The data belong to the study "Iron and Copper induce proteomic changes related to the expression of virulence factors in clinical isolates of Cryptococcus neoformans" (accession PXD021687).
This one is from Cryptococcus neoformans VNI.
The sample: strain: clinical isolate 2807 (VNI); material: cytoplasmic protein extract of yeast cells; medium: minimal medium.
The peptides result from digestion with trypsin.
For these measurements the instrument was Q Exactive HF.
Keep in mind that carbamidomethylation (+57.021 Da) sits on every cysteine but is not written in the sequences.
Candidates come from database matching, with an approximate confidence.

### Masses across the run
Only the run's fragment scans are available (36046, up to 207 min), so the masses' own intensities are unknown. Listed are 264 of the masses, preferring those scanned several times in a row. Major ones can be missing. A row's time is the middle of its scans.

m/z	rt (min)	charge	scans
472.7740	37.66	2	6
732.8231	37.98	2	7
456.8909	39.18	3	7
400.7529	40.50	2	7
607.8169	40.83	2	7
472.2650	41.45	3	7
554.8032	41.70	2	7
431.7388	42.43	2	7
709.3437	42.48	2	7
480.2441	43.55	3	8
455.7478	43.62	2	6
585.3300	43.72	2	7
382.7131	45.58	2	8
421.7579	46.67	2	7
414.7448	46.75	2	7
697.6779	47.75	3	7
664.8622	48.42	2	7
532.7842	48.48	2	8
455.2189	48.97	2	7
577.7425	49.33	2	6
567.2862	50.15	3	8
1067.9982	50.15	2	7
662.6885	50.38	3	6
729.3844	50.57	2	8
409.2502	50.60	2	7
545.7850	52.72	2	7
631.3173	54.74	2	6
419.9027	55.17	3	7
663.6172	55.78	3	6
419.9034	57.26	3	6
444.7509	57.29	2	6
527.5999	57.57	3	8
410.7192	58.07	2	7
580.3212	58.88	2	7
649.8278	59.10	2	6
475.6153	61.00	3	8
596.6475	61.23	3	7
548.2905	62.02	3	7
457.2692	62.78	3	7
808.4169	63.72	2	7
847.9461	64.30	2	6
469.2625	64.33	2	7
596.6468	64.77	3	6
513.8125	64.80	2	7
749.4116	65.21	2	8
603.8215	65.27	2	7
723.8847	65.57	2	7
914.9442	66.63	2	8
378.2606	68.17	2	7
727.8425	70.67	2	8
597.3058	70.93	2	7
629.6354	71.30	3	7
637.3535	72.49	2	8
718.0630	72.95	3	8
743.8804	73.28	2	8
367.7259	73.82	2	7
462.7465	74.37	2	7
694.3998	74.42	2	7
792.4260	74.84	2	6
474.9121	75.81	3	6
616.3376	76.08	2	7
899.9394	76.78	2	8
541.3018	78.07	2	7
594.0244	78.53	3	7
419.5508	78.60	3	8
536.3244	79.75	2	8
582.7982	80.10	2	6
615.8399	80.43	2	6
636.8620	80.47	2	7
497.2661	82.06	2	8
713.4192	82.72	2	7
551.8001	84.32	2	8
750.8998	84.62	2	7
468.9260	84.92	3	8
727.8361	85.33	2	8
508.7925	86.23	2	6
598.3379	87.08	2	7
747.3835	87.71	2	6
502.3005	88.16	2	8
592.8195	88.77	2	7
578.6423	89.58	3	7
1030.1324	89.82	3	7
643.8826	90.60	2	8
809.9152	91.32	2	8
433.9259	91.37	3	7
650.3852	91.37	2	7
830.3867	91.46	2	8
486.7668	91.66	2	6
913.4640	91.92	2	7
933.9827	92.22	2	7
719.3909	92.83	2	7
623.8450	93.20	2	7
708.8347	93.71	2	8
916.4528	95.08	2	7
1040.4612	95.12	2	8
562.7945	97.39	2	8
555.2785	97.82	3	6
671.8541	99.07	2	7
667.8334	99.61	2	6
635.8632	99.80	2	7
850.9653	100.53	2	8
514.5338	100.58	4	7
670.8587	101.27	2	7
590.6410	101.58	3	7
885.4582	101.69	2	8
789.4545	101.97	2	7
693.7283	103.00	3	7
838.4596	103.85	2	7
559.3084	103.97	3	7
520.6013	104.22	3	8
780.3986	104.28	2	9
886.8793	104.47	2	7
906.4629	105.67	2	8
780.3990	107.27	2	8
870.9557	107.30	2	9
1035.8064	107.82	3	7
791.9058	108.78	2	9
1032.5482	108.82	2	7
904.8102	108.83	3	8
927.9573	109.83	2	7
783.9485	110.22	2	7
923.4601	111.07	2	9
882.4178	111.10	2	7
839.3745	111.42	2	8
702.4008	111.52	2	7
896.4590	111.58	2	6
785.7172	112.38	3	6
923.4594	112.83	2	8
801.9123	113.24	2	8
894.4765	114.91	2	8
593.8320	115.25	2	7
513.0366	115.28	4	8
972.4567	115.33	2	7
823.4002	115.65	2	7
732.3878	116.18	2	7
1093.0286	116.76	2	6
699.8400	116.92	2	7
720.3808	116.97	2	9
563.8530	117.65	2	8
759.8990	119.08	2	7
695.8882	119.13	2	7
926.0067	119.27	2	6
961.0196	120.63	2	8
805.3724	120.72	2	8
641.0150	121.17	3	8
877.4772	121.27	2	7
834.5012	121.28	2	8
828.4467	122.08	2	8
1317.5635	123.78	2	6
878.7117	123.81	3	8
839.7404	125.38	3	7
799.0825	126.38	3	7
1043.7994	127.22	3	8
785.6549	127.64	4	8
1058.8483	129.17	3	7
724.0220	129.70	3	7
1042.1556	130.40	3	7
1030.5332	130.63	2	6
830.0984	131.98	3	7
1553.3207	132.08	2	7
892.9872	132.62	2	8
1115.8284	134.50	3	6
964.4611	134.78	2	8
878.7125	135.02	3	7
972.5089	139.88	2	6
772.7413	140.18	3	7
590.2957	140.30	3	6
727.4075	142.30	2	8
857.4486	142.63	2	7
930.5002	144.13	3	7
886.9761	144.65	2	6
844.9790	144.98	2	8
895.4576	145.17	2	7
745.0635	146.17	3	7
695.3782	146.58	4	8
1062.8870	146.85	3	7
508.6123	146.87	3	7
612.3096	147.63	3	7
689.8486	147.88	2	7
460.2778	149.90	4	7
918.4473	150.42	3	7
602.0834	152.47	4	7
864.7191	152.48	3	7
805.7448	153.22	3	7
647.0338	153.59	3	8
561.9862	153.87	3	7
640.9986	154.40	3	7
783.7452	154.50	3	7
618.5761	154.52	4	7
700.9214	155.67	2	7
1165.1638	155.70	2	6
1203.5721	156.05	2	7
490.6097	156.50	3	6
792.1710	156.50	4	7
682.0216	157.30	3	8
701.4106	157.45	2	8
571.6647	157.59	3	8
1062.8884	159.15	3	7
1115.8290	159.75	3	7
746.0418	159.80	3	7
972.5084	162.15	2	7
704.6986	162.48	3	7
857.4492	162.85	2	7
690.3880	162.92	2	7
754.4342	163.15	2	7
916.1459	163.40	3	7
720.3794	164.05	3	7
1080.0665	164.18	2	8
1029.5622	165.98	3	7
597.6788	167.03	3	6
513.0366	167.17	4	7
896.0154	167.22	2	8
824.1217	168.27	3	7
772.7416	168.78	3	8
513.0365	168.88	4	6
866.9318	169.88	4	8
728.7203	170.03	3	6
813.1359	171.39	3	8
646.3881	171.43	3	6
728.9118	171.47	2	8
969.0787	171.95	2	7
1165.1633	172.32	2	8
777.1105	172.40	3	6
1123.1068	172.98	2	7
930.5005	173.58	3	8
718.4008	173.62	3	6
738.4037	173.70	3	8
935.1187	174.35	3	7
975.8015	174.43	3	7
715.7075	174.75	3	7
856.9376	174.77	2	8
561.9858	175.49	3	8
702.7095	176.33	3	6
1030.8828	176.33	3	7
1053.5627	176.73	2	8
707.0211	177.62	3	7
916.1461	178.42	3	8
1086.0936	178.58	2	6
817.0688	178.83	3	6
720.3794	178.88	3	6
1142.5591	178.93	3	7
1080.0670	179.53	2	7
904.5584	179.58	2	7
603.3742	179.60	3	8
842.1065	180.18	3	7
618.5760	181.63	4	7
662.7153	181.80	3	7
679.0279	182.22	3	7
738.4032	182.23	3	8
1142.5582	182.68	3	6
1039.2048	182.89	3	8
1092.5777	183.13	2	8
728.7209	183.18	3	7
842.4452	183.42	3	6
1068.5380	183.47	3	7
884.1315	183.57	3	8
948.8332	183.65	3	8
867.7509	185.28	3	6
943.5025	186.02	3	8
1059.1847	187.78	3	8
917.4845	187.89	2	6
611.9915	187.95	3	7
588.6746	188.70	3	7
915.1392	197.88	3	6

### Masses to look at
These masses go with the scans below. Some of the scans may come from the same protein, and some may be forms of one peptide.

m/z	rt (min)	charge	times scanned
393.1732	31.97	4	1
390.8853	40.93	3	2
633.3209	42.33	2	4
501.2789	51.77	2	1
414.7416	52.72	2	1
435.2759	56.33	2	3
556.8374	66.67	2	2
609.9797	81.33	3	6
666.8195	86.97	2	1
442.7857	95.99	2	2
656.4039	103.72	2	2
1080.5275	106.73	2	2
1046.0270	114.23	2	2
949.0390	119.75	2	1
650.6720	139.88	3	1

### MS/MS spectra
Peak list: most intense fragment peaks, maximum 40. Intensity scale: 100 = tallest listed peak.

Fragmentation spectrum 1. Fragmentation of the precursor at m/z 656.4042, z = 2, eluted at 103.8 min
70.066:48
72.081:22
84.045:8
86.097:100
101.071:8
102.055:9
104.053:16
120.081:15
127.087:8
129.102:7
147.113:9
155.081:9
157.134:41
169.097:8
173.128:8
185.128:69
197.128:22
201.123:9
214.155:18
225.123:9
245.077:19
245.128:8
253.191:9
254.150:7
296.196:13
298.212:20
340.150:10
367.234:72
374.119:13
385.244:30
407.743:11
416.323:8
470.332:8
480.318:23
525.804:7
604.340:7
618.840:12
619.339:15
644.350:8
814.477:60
Sequence: AILSLPLGSTALR
Estimated probability: 0.90
Could also be: none
Assignments:
86.097 Imm-L/I
367.234 b4-H2O
185.128 b2
814.477 y8
70.066 Imm-P
157.134 a2
385.244 b4
480.318 b5-H2O
298.212 b3
407.743 y8 2+
201.123 internal-LS
173.128 internal-LS-CO
604.340 y6

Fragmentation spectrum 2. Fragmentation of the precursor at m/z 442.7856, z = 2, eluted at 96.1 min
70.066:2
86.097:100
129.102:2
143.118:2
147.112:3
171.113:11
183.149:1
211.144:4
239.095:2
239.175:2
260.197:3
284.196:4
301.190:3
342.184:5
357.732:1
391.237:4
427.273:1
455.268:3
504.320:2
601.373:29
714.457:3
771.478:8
Sequence: LGLPLMLK
Estimated probability: 0.99
Could also be: none
Assignments:
86.097 Imm-L/I
601.373 y5
171.113 b2
771.478 y7
342.184 internal-PLM
284.196 b3
211.144 internal-LP
391.237 y3
147.112 y1
455.268 internal-LPLM
301.190 y5 2+
714.457 y6
260.197 y2
143.118 a2
70.066 Imm-P
129.102 y1-H2O
504.320 y4
357.732 y6 2+
183.149 internal-LP-CO

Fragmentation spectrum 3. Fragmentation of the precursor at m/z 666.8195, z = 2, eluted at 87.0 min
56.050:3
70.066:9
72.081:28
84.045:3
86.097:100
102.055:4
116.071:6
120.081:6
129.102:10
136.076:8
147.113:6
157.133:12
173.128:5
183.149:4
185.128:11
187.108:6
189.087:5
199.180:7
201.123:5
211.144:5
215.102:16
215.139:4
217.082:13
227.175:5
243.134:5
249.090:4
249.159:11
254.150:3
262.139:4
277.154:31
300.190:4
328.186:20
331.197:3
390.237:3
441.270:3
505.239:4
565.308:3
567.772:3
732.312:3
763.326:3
Sequence: VDILEEEGWDK
Estimated probability: 0.99
Could also be: none
Assignments:
86.097 Imm-L/I
72.081 Imm-V
328.186 b3
215.102 b2
129.102 y1-H2O
199.180 internal-IL-CO
147.113 y1
187.108 a2
227.175 internal-IL
243.134 internal-LE
262.139 y2
300.190 a3
505.239 y4
215.139 internal-LE-CO
102.055 Imm-E
441.270 b4
763.326 y6
84.045 Imm-E-H2O

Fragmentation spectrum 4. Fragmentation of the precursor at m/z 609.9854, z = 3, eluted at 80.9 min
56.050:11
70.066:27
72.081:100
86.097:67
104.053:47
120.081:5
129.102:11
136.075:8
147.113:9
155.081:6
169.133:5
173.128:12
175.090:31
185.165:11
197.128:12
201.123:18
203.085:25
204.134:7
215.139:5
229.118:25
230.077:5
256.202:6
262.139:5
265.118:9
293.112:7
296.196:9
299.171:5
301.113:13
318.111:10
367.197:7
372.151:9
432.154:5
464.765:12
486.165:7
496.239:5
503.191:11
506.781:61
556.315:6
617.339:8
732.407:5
Sequence: MADNALTVPGAAVHLYGK
Estimated probability: 0.99
Could also be: none
Assignments:
72.081 Imm-V
86.097 Imm-L/I
506.781 y10 2+
104.053 Imm-M
175.090 a2
70.066 Imm-P
203.085 b2
201.123 internal-TV
301.113 internal-ADN
173.128 internal-TV-CO
197.128 internal-VP
503.191 b5
129.102 y1-H2O
318.111 b3
372.151 internal-ADNA
147.113 y1
136.075 Imm-Y
617.339 y5
204.134 y2
486.165 b5-NH3
367.197 y3
155.081 internal-PG
556.315 y11 2+
230.077 internal-DN
299.171 internal-NAL
215.139 internal-LT
169.133 internal-VP-CO
432.154 b4

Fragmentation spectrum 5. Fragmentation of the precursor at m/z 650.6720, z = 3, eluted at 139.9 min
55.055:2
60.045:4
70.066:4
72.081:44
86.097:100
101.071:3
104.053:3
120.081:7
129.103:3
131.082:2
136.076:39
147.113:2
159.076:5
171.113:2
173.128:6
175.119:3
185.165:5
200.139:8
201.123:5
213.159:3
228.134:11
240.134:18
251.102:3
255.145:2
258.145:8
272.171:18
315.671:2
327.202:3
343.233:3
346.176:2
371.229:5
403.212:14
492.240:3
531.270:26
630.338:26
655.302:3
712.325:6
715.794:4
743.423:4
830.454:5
Sequence: ASVLDGVDSLYSIVQMPR
Estimated probability: 0.99
Could also be: none
Assignments:
86.097 Imm-L/I
72.081 Imm-V
136.076 Imm-Y
531.270 y4
630.338 y5
240.134 b3-H2O
272.171 y2
403.212 y3
228.134 internal-VQ
258.145 b3
200.139 internal-VQ-CO
173.128 internal-SL-CO
830.454 y7
201.123 internal-SL
159.076 b2
371.229 b4
185.165 internal-VL-CO
743.423 y6
60.045 Imm-S
70.066 Imm-P
213.159 internal-VL
104.053 Imm-M
175.119 y1
251.102 internal-YS
101.071 Imm-Q
343.233 a4
131.082 a2
255.145 y2-NH3
315.671 y5 2+

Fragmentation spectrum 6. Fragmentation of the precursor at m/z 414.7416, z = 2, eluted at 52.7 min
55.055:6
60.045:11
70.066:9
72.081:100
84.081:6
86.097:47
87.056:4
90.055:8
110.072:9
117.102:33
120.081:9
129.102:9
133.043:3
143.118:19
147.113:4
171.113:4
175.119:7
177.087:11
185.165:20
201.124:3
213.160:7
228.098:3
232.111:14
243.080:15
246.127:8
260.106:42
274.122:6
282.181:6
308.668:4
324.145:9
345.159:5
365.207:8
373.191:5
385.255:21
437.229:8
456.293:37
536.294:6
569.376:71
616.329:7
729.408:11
Sequence: VCLAPLR
Estimated probability: 0.99
Could also be: none
Assignments:
72.081 Imm-V
569.376 y5
86.097 Imm-L/I
260.106 b2
456.293 y4
385.255 y3
232.111 a2
729.408 y6
70.066 Imm-P
246.127 internal-CL-CO
365.207 y6 2+
175.119 y1
282.181 internal-LAP
274.122 internal-CL
345.159 internal-CLA
373.191 b3
133.043 Imm-C(cam)

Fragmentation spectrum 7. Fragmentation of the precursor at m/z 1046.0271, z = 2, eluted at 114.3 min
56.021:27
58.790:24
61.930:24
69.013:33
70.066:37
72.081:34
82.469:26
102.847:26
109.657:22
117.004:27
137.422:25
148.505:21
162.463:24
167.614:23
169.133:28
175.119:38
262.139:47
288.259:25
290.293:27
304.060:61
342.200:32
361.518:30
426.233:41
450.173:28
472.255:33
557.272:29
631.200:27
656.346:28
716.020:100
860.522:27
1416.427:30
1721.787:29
Sequence: VPSAAMVNILGASSTMDAIDK
Estimated probability: 0.60
Could also be: none
Assignments:
262.139 y2
426.233 b5
70.066 Imm-P
72.081 Imm-V
557.272 b6
656.346 b7
169.133 a2

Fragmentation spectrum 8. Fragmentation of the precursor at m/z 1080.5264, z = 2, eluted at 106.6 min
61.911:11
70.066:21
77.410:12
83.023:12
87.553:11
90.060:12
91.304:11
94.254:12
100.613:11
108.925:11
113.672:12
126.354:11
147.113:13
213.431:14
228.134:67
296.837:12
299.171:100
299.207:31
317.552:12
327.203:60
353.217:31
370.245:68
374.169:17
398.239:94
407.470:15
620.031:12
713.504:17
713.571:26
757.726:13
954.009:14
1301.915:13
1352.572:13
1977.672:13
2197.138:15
Sequence: GVAVAPFEELPANPTEEDFK
Estimated probability: 0.60
Could also be: none
Assignments:
398.239 b5
370.245 a5
228.134 b3
327.203 b4
299.207 a4
70.066 Imm-P
374.169 internal-PFE
147.113 y1

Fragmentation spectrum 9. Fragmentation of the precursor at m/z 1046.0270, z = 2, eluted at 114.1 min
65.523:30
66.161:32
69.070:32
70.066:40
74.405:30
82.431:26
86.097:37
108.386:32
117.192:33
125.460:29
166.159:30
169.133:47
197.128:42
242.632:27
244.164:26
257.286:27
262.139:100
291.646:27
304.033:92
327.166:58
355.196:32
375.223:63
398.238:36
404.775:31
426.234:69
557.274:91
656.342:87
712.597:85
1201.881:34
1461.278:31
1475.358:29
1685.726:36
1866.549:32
Sequence: VPSAAMVNILGASSTMDAIDK
Estimated probability: 0.90
Could also be: none
Assignments:
262.139 y2
557.274 b6
656.342 b7
426.234 b5
375.223 y3
327.166 internal-PSAA
169.133 a2
197.128 b2
70.066 Imm-P
86.097 Imm-L/I
398.238 a5
355.196 b4

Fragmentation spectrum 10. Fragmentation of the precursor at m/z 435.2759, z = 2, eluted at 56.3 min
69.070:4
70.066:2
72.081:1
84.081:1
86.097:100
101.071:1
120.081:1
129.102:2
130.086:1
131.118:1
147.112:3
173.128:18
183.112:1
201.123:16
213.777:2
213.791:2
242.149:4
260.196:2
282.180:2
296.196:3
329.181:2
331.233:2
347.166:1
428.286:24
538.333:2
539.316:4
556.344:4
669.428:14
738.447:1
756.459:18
Sequence: VTKSPPLK
Estimated probability: 0.25
Could also be: none
Assignments:
86.097 Imm-L/I
173.128 a2
201.123 b2
669.428 y6
147.112 y1
70.066 Imm-P
129.102 y1-H2O
260.196 y2
72.081 Imm-V
183.112 b2-H2O
130.086 y1-NH3
84.081 Imm-K-NH3

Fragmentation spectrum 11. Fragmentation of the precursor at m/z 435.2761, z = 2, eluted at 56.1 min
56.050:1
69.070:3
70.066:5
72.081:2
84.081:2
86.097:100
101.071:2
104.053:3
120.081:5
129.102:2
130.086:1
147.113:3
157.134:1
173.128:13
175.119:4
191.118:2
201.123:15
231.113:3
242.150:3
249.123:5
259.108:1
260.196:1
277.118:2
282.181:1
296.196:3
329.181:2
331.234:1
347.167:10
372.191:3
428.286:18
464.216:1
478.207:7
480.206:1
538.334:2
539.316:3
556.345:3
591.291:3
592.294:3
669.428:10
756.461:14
Sequence: unknown

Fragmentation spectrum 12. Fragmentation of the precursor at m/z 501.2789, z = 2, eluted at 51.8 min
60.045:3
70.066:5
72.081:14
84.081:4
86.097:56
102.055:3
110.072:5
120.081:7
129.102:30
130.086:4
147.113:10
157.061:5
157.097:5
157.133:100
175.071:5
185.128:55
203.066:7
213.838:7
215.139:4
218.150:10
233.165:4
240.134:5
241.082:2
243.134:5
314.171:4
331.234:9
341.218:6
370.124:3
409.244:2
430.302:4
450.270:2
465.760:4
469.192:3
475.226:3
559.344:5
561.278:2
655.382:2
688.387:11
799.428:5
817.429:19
Sequence: ALEEEVLAK
Estimated probability: 0.99
Could also be: none
Assignments:
157.133 a2
86.097 Imm-L/I
185.128 b2
129.102 y1-H2O
817.429 y7
72.081 Imm-V
688.387 y6
218.150 y2
147.113 y1
331.234 y3
559.344 y5
243.134 internal-LE
465.760 y8 2+
215.139 internal-LE-CO
430.302 y4
84.081 Imm-K-NH3
130.086 y1-NH3
314.171 b3
102.055 Imm-E

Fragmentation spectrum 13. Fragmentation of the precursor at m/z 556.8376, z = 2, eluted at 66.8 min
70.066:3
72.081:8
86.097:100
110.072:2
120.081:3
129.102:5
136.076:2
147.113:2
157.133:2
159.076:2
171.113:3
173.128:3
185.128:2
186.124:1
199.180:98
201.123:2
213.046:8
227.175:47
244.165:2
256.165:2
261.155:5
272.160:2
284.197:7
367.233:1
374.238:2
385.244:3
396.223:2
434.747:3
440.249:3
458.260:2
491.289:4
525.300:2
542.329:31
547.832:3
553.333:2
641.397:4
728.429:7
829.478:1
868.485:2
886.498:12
Sequence: ILGTSVPALNK
Estimated probability: 0.99
Could also be: none
Assignments:
86.097 Imm-L/I
199.180 a2
227.175 b2
542.329 y5
886.498 y9
72.081 Imm-V
284.197 b3
728.429 y7
129.102 y1-H2O
261.155 y2
641.397 y6
491.289 y10-H2O 2+
70.066 Imm-P
434.747 y9-H2O 2+
385.244 b4
171.113 internal-LG
547.832 prec-H2O 2+
374.238 y3
147.113 y1
525.300 y5-NH3
272.160 internal-LGT
185.128 internal-AL
157.133 internal-AL-CO
396.223 internal-PALN
553.333 b6-H2O
868.485 y9-H2O
159.076 internal-GT
829.478 y8
367.233 b4-H2O

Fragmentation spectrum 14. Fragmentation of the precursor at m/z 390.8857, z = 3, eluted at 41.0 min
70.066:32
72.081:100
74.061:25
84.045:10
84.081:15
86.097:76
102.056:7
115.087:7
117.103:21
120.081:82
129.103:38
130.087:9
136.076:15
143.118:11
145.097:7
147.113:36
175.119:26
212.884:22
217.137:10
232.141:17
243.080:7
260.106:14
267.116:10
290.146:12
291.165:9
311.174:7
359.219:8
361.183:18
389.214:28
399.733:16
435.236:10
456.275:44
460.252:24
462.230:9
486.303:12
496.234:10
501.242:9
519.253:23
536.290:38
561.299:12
Relative to scan 6, the neutral mass is about 342.17 Da heavier. The peaks in common include scan 6's b2 and y1. Shifted by that mass, divided by the ion's charge: scan 6's y6 2+ to 536.290 (y9 2+ here).
Sequence: VCLAPLRGER
Estimated probability: 0.99
Could also be: none
Assignments:
72.081 Imm-V
86.097 Imm-L/I
456.275 y8 2+
536.290 y9 2+
70.066 Imm-P
175.119 y1
361.183 y3
399.733 y7 2+
260.106 b2
84.045 Imm-E-H2O
102.056 Imm-E

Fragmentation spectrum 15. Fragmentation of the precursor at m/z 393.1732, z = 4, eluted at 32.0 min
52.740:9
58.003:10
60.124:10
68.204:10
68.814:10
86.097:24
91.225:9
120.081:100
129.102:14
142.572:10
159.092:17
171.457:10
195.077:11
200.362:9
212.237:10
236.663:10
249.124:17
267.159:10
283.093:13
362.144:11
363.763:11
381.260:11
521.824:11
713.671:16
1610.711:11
Sequence: no reliable match

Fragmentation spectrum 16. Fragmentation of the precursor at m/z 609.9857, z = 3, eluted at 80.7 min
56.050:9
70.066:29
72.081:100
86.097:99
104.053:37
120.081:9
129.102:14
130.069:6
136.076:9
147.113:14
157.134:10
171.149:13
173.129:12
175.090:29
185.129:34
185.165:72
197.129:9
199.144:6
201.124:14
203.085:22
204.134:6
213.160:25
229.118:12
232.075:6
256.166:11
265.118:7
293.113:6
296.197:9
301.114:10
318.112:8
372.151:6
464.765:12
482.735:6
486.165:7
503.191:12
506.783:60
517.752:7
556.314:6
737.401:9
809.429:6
Same precursor as scan 4 and at about the same time. Recurring here: scan 4's b2, b3, b5, y1, y2, y10 2+ and y11 2+.
Sequence: MADNALTVPGAAVHLYGK
Estimated probability: 0.90
Could also be: none
Assignments:
72.081 Imm-V
86.097 Imm-L/I
506.783 y10 2+
104.053 Imm-M
185.129 internal-AL
70.066 Imm-P
175.090 a2
203.085 b2
129.102 y1-H2O
201.124 internal-TV
147.113 y1
173.129 internal-TV-CO
503.191 b5
157.134 internal-AL-CO
301.114 internal-ADN
197.129 internal-VP
136.076 Imm-Y
318.112 b3
486.165 b5-NH3
372.151 internal-ADNA
204.134 y2
556.314 y11 2+

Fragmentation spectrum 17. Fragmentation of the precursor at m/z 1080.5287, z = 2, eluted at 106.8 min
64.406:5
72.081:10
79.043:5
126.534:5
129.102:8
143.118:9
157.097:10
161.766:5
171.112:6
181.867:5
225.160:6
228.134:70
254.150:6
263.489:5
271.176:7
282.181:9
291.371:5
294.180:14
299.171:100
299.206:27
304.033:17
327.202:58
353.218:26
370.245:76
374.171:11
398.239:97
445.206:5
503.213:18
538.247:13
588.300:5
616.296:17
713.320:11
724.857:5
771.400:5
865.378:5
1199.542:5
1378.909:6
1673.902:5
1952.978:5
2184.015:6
Sequence: GVAVAPFEELPANPTEEDFK
Estimated probability: 0.90
Could also be: none
Assignments:
398.239 b5
370.245 a5
228.134 b3
327.202 b4
299.206 a4
503.213 internal-PFEE
616.296 internal-PFEEL
294.180 y2
538.247 y4
374.171 internal-PFE
72.081 Imm-V
157.097 b2
143.118 internal-VA-CO
282.181 internal-LPA
129.102 a2
171.112 internal-VA
771.400 b8
445.206 internal-APFE

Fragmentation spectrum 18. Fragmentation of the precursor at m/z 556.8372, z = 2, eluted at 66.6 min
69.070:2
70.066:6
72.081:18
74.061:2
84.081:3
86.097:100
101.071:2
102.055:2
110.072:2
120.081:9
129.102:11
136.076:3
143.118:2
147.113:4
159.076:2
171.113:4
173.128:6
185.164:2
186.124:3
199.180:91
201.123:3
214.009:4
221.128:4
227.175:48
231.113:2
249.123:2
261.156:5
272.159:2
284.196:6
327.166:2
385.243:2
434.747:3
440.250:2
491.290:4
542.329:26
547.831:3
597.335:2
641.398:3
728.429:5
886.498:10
Same precursor as scan 13 and at about the same time. Shared peaks include that scan's b3, b4, y1, y2, y5, y6, y7 and y9.
Sequence: ILGTSVPALNK
Estimated probability: 0.99
Could also be: none
Assignments:
86.097 Imm-L/I
199.180 a2
227.175 b2
542.329 y5
72.081 Imm-V
129.102 y1-H2O
886.498 y9
70.066 Imm-P
284.196 b3
728.429 y7
261.156 y2
491.290 y10-H2O 2+
147.113 y1
171.113 internal-LG
641.398 y6
547.831 prec-H2O 2+
84.081 Imm-K-NH3
434.747 y9-H2O 2+
159.076 internal-GT
143.118 internal-LG-CO
74.061 Imm-T
272.159 internal-LGT
385.243 b4

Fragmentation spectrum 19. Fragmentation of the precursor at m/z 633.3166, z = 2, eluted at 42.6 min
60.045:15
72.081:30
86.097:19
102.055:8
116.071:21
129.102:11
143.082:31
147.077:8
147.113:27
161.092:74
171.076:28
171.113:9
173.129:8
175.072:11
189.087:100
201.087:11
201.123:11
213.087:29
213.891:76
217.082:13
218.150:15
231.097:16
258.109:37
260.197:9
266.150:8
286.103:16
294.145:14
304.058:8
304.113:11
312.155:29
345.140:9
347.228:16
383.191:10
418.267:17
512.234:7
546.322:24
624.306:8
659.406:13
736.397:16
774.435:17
Sequence: STSSEDIQASLK
Estimated probability: 0.99
Could also be: none
Assignments:
189.087 b2
161.092 a2
258.109 b3-H2O
171.076 b2-H2O
147.113 y1
546.322 y5
86.097 Imm-L/I
774.435 y7
418.267 y4
347.228 y3
286.103 internal-SSE-H2O
60.045 a1
659.406 y6
217.082 internal-SE
129.102 y1-H2O
175.072 internal-SS
304.113 internal-SSE
201.123 internal-SL
260.197 y2
345.140 b4-H2O
173.129 internal-SL-CO
624.306 prec-H2O 2+
147.077 internal-SS-CO
102.055 Imm-E

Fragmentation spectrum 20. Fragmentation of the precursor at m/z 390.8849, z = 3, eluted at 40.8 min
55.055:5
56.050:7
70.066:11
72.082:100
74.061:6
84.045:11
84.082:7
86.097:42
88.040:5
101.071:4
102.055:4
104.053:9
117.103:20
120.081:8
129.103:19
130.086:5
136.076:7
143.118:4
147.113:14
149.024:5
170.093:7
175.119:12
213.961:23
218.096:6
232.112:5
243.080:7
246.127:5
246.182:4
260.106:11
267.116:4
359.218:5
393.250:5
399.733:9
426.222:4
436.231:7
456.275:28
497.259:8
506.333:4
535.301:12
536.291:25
Same precursor as scan 14 and at about the same time. The peaks in common include that scan's b2, y1, y7 2+, y8 2+ and y9 2+.
Sequence: VCLAPLRGER
Estimated probability: 0.90
Could also be: none
Assignments:
72.082 Imm-V
86.097 Imm-L/I
456.275 y8 2+
536.291 y9 2+
175.119 y1
84.045 Imm-E-H2O
260.106 b2
70.066 Imm-P
399.733 y7 2+
232.112 a2
102.055 Imm-E
426.222 b4-H2O

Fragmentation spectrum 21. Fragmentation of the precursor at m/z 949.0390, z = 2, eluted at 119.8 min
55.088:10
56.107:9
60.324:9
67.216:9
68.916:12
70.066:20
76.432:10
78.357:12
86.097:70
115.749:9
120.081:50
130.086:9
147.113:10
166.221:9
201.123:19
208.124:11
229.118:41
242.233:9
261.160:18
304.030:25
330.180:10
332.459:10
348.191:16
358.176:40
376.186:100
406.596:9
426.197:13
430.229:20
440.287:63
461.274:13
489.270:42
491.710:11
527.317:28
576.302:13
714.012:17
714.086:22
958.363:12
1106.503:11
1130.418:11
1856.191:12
Sequence: EVFLSQPTLIELSPPVK
Estimated probability: 0.90
Could also be: none
Assignments:
376.186 b3
86.097 Imm-L/I
440.287 y4
120.081 Imm-F
489.270 b4
229.118 b2
358.176 b3-H2O
527.317 y5
70.066 Imm-P
201.123 a2
261.160 internal-FL
348.191 a3
576.302 b5
461.274 a4
147.113 y1
130.086 y1-NH3

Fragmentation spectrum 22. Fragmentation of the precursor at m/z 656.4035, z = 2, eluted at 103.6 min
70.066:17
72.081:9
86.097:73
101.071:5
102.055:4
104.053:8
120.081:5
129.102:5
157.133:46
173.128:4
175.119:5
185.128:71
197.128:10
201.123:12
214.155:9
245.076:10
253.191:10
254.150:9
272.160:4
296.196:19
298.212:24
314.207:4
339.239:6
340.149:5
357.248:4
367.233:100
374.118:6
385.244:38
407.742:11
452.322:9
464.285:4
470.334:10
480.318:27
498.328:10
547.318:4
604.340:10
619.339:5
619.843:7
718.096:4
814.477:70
The same precursor as scan 1 and at about the same time. The peaks in common include scan 1's b2, b3, b4, y6, y8 and y8 2+.
Sequence: AILSLPLGSTALR
Estimated probability: 0.99
Could also be: none
Assignments:
367.233 b4-H2O
86.097 Imm-L/I
185.128 b2
814.477 y8
157.133 a2
385.244 b4
480.318 b5-H2O
298.212 b3
296.196 internal-ILS-H2O
70.066 Imm-P
201.123 internal-LS
407.742 y8 2+
498.328 b5
604.340 y6
470.334 a5
175.119 y1
357.248 a4
314.207 internal-ILS
547.318 y5
464.285 y9 2+
173.128 internal-LS-CO

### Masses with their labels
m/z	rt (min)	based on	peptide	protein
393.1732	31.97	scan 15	unlabelled	-
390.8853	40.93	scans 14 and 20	VCLAPLRGER	ADE2
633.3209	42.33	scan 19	STSSEDIQASLK	ADE2
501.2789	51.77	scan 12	ALEEEVLAK	ADE2
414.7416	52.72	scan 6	VCLAPLR	ADE2
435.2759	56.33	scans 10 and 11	VTKSPPLK (only a guess)	Serine/threonine-protein phosphatase (J9VGB0), if the peptide is right
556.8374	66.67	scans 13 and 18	ILGTSVPALNK	ADE2
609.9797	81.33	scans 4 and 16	MADNALTVPGAAVHLYGK	ADE2
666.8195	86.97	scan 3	VDILEEEGWDK	ADE2
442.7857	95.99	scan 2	LGLPLMLK	ADE2
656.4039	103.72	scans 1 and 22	AILSLPLGSTALR	ADE2
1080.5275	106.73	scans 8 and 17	GVAVAPFEELPANPTEEDFK	ADE2
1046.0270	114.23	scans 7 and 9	VPSAAMVNILGASSTMDAIDK	ADE2
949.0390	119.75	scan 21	EVFLSQPTLIELSPPVK	Serine/threonine-protein phosphatase (J9VGB0)
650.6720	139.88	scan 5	ASVLDGVDSLYSIVQMPR	ADE2

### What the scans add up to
- Scans 1, 2, 3, 4, 5, 6, 9, 12, 13, 14, 16, 17, 18, 19, 20 and 22: 12 peptides of Phosphoribosylaminoimidazole carboxylase (ADE2, P0C017). These scans cover residues 121-140, 146-153, 169-180, 228-237, 303-354, 499-516, 538-548 and 556-575 of its 582 residues. Scans 7 and 8 may belong here too.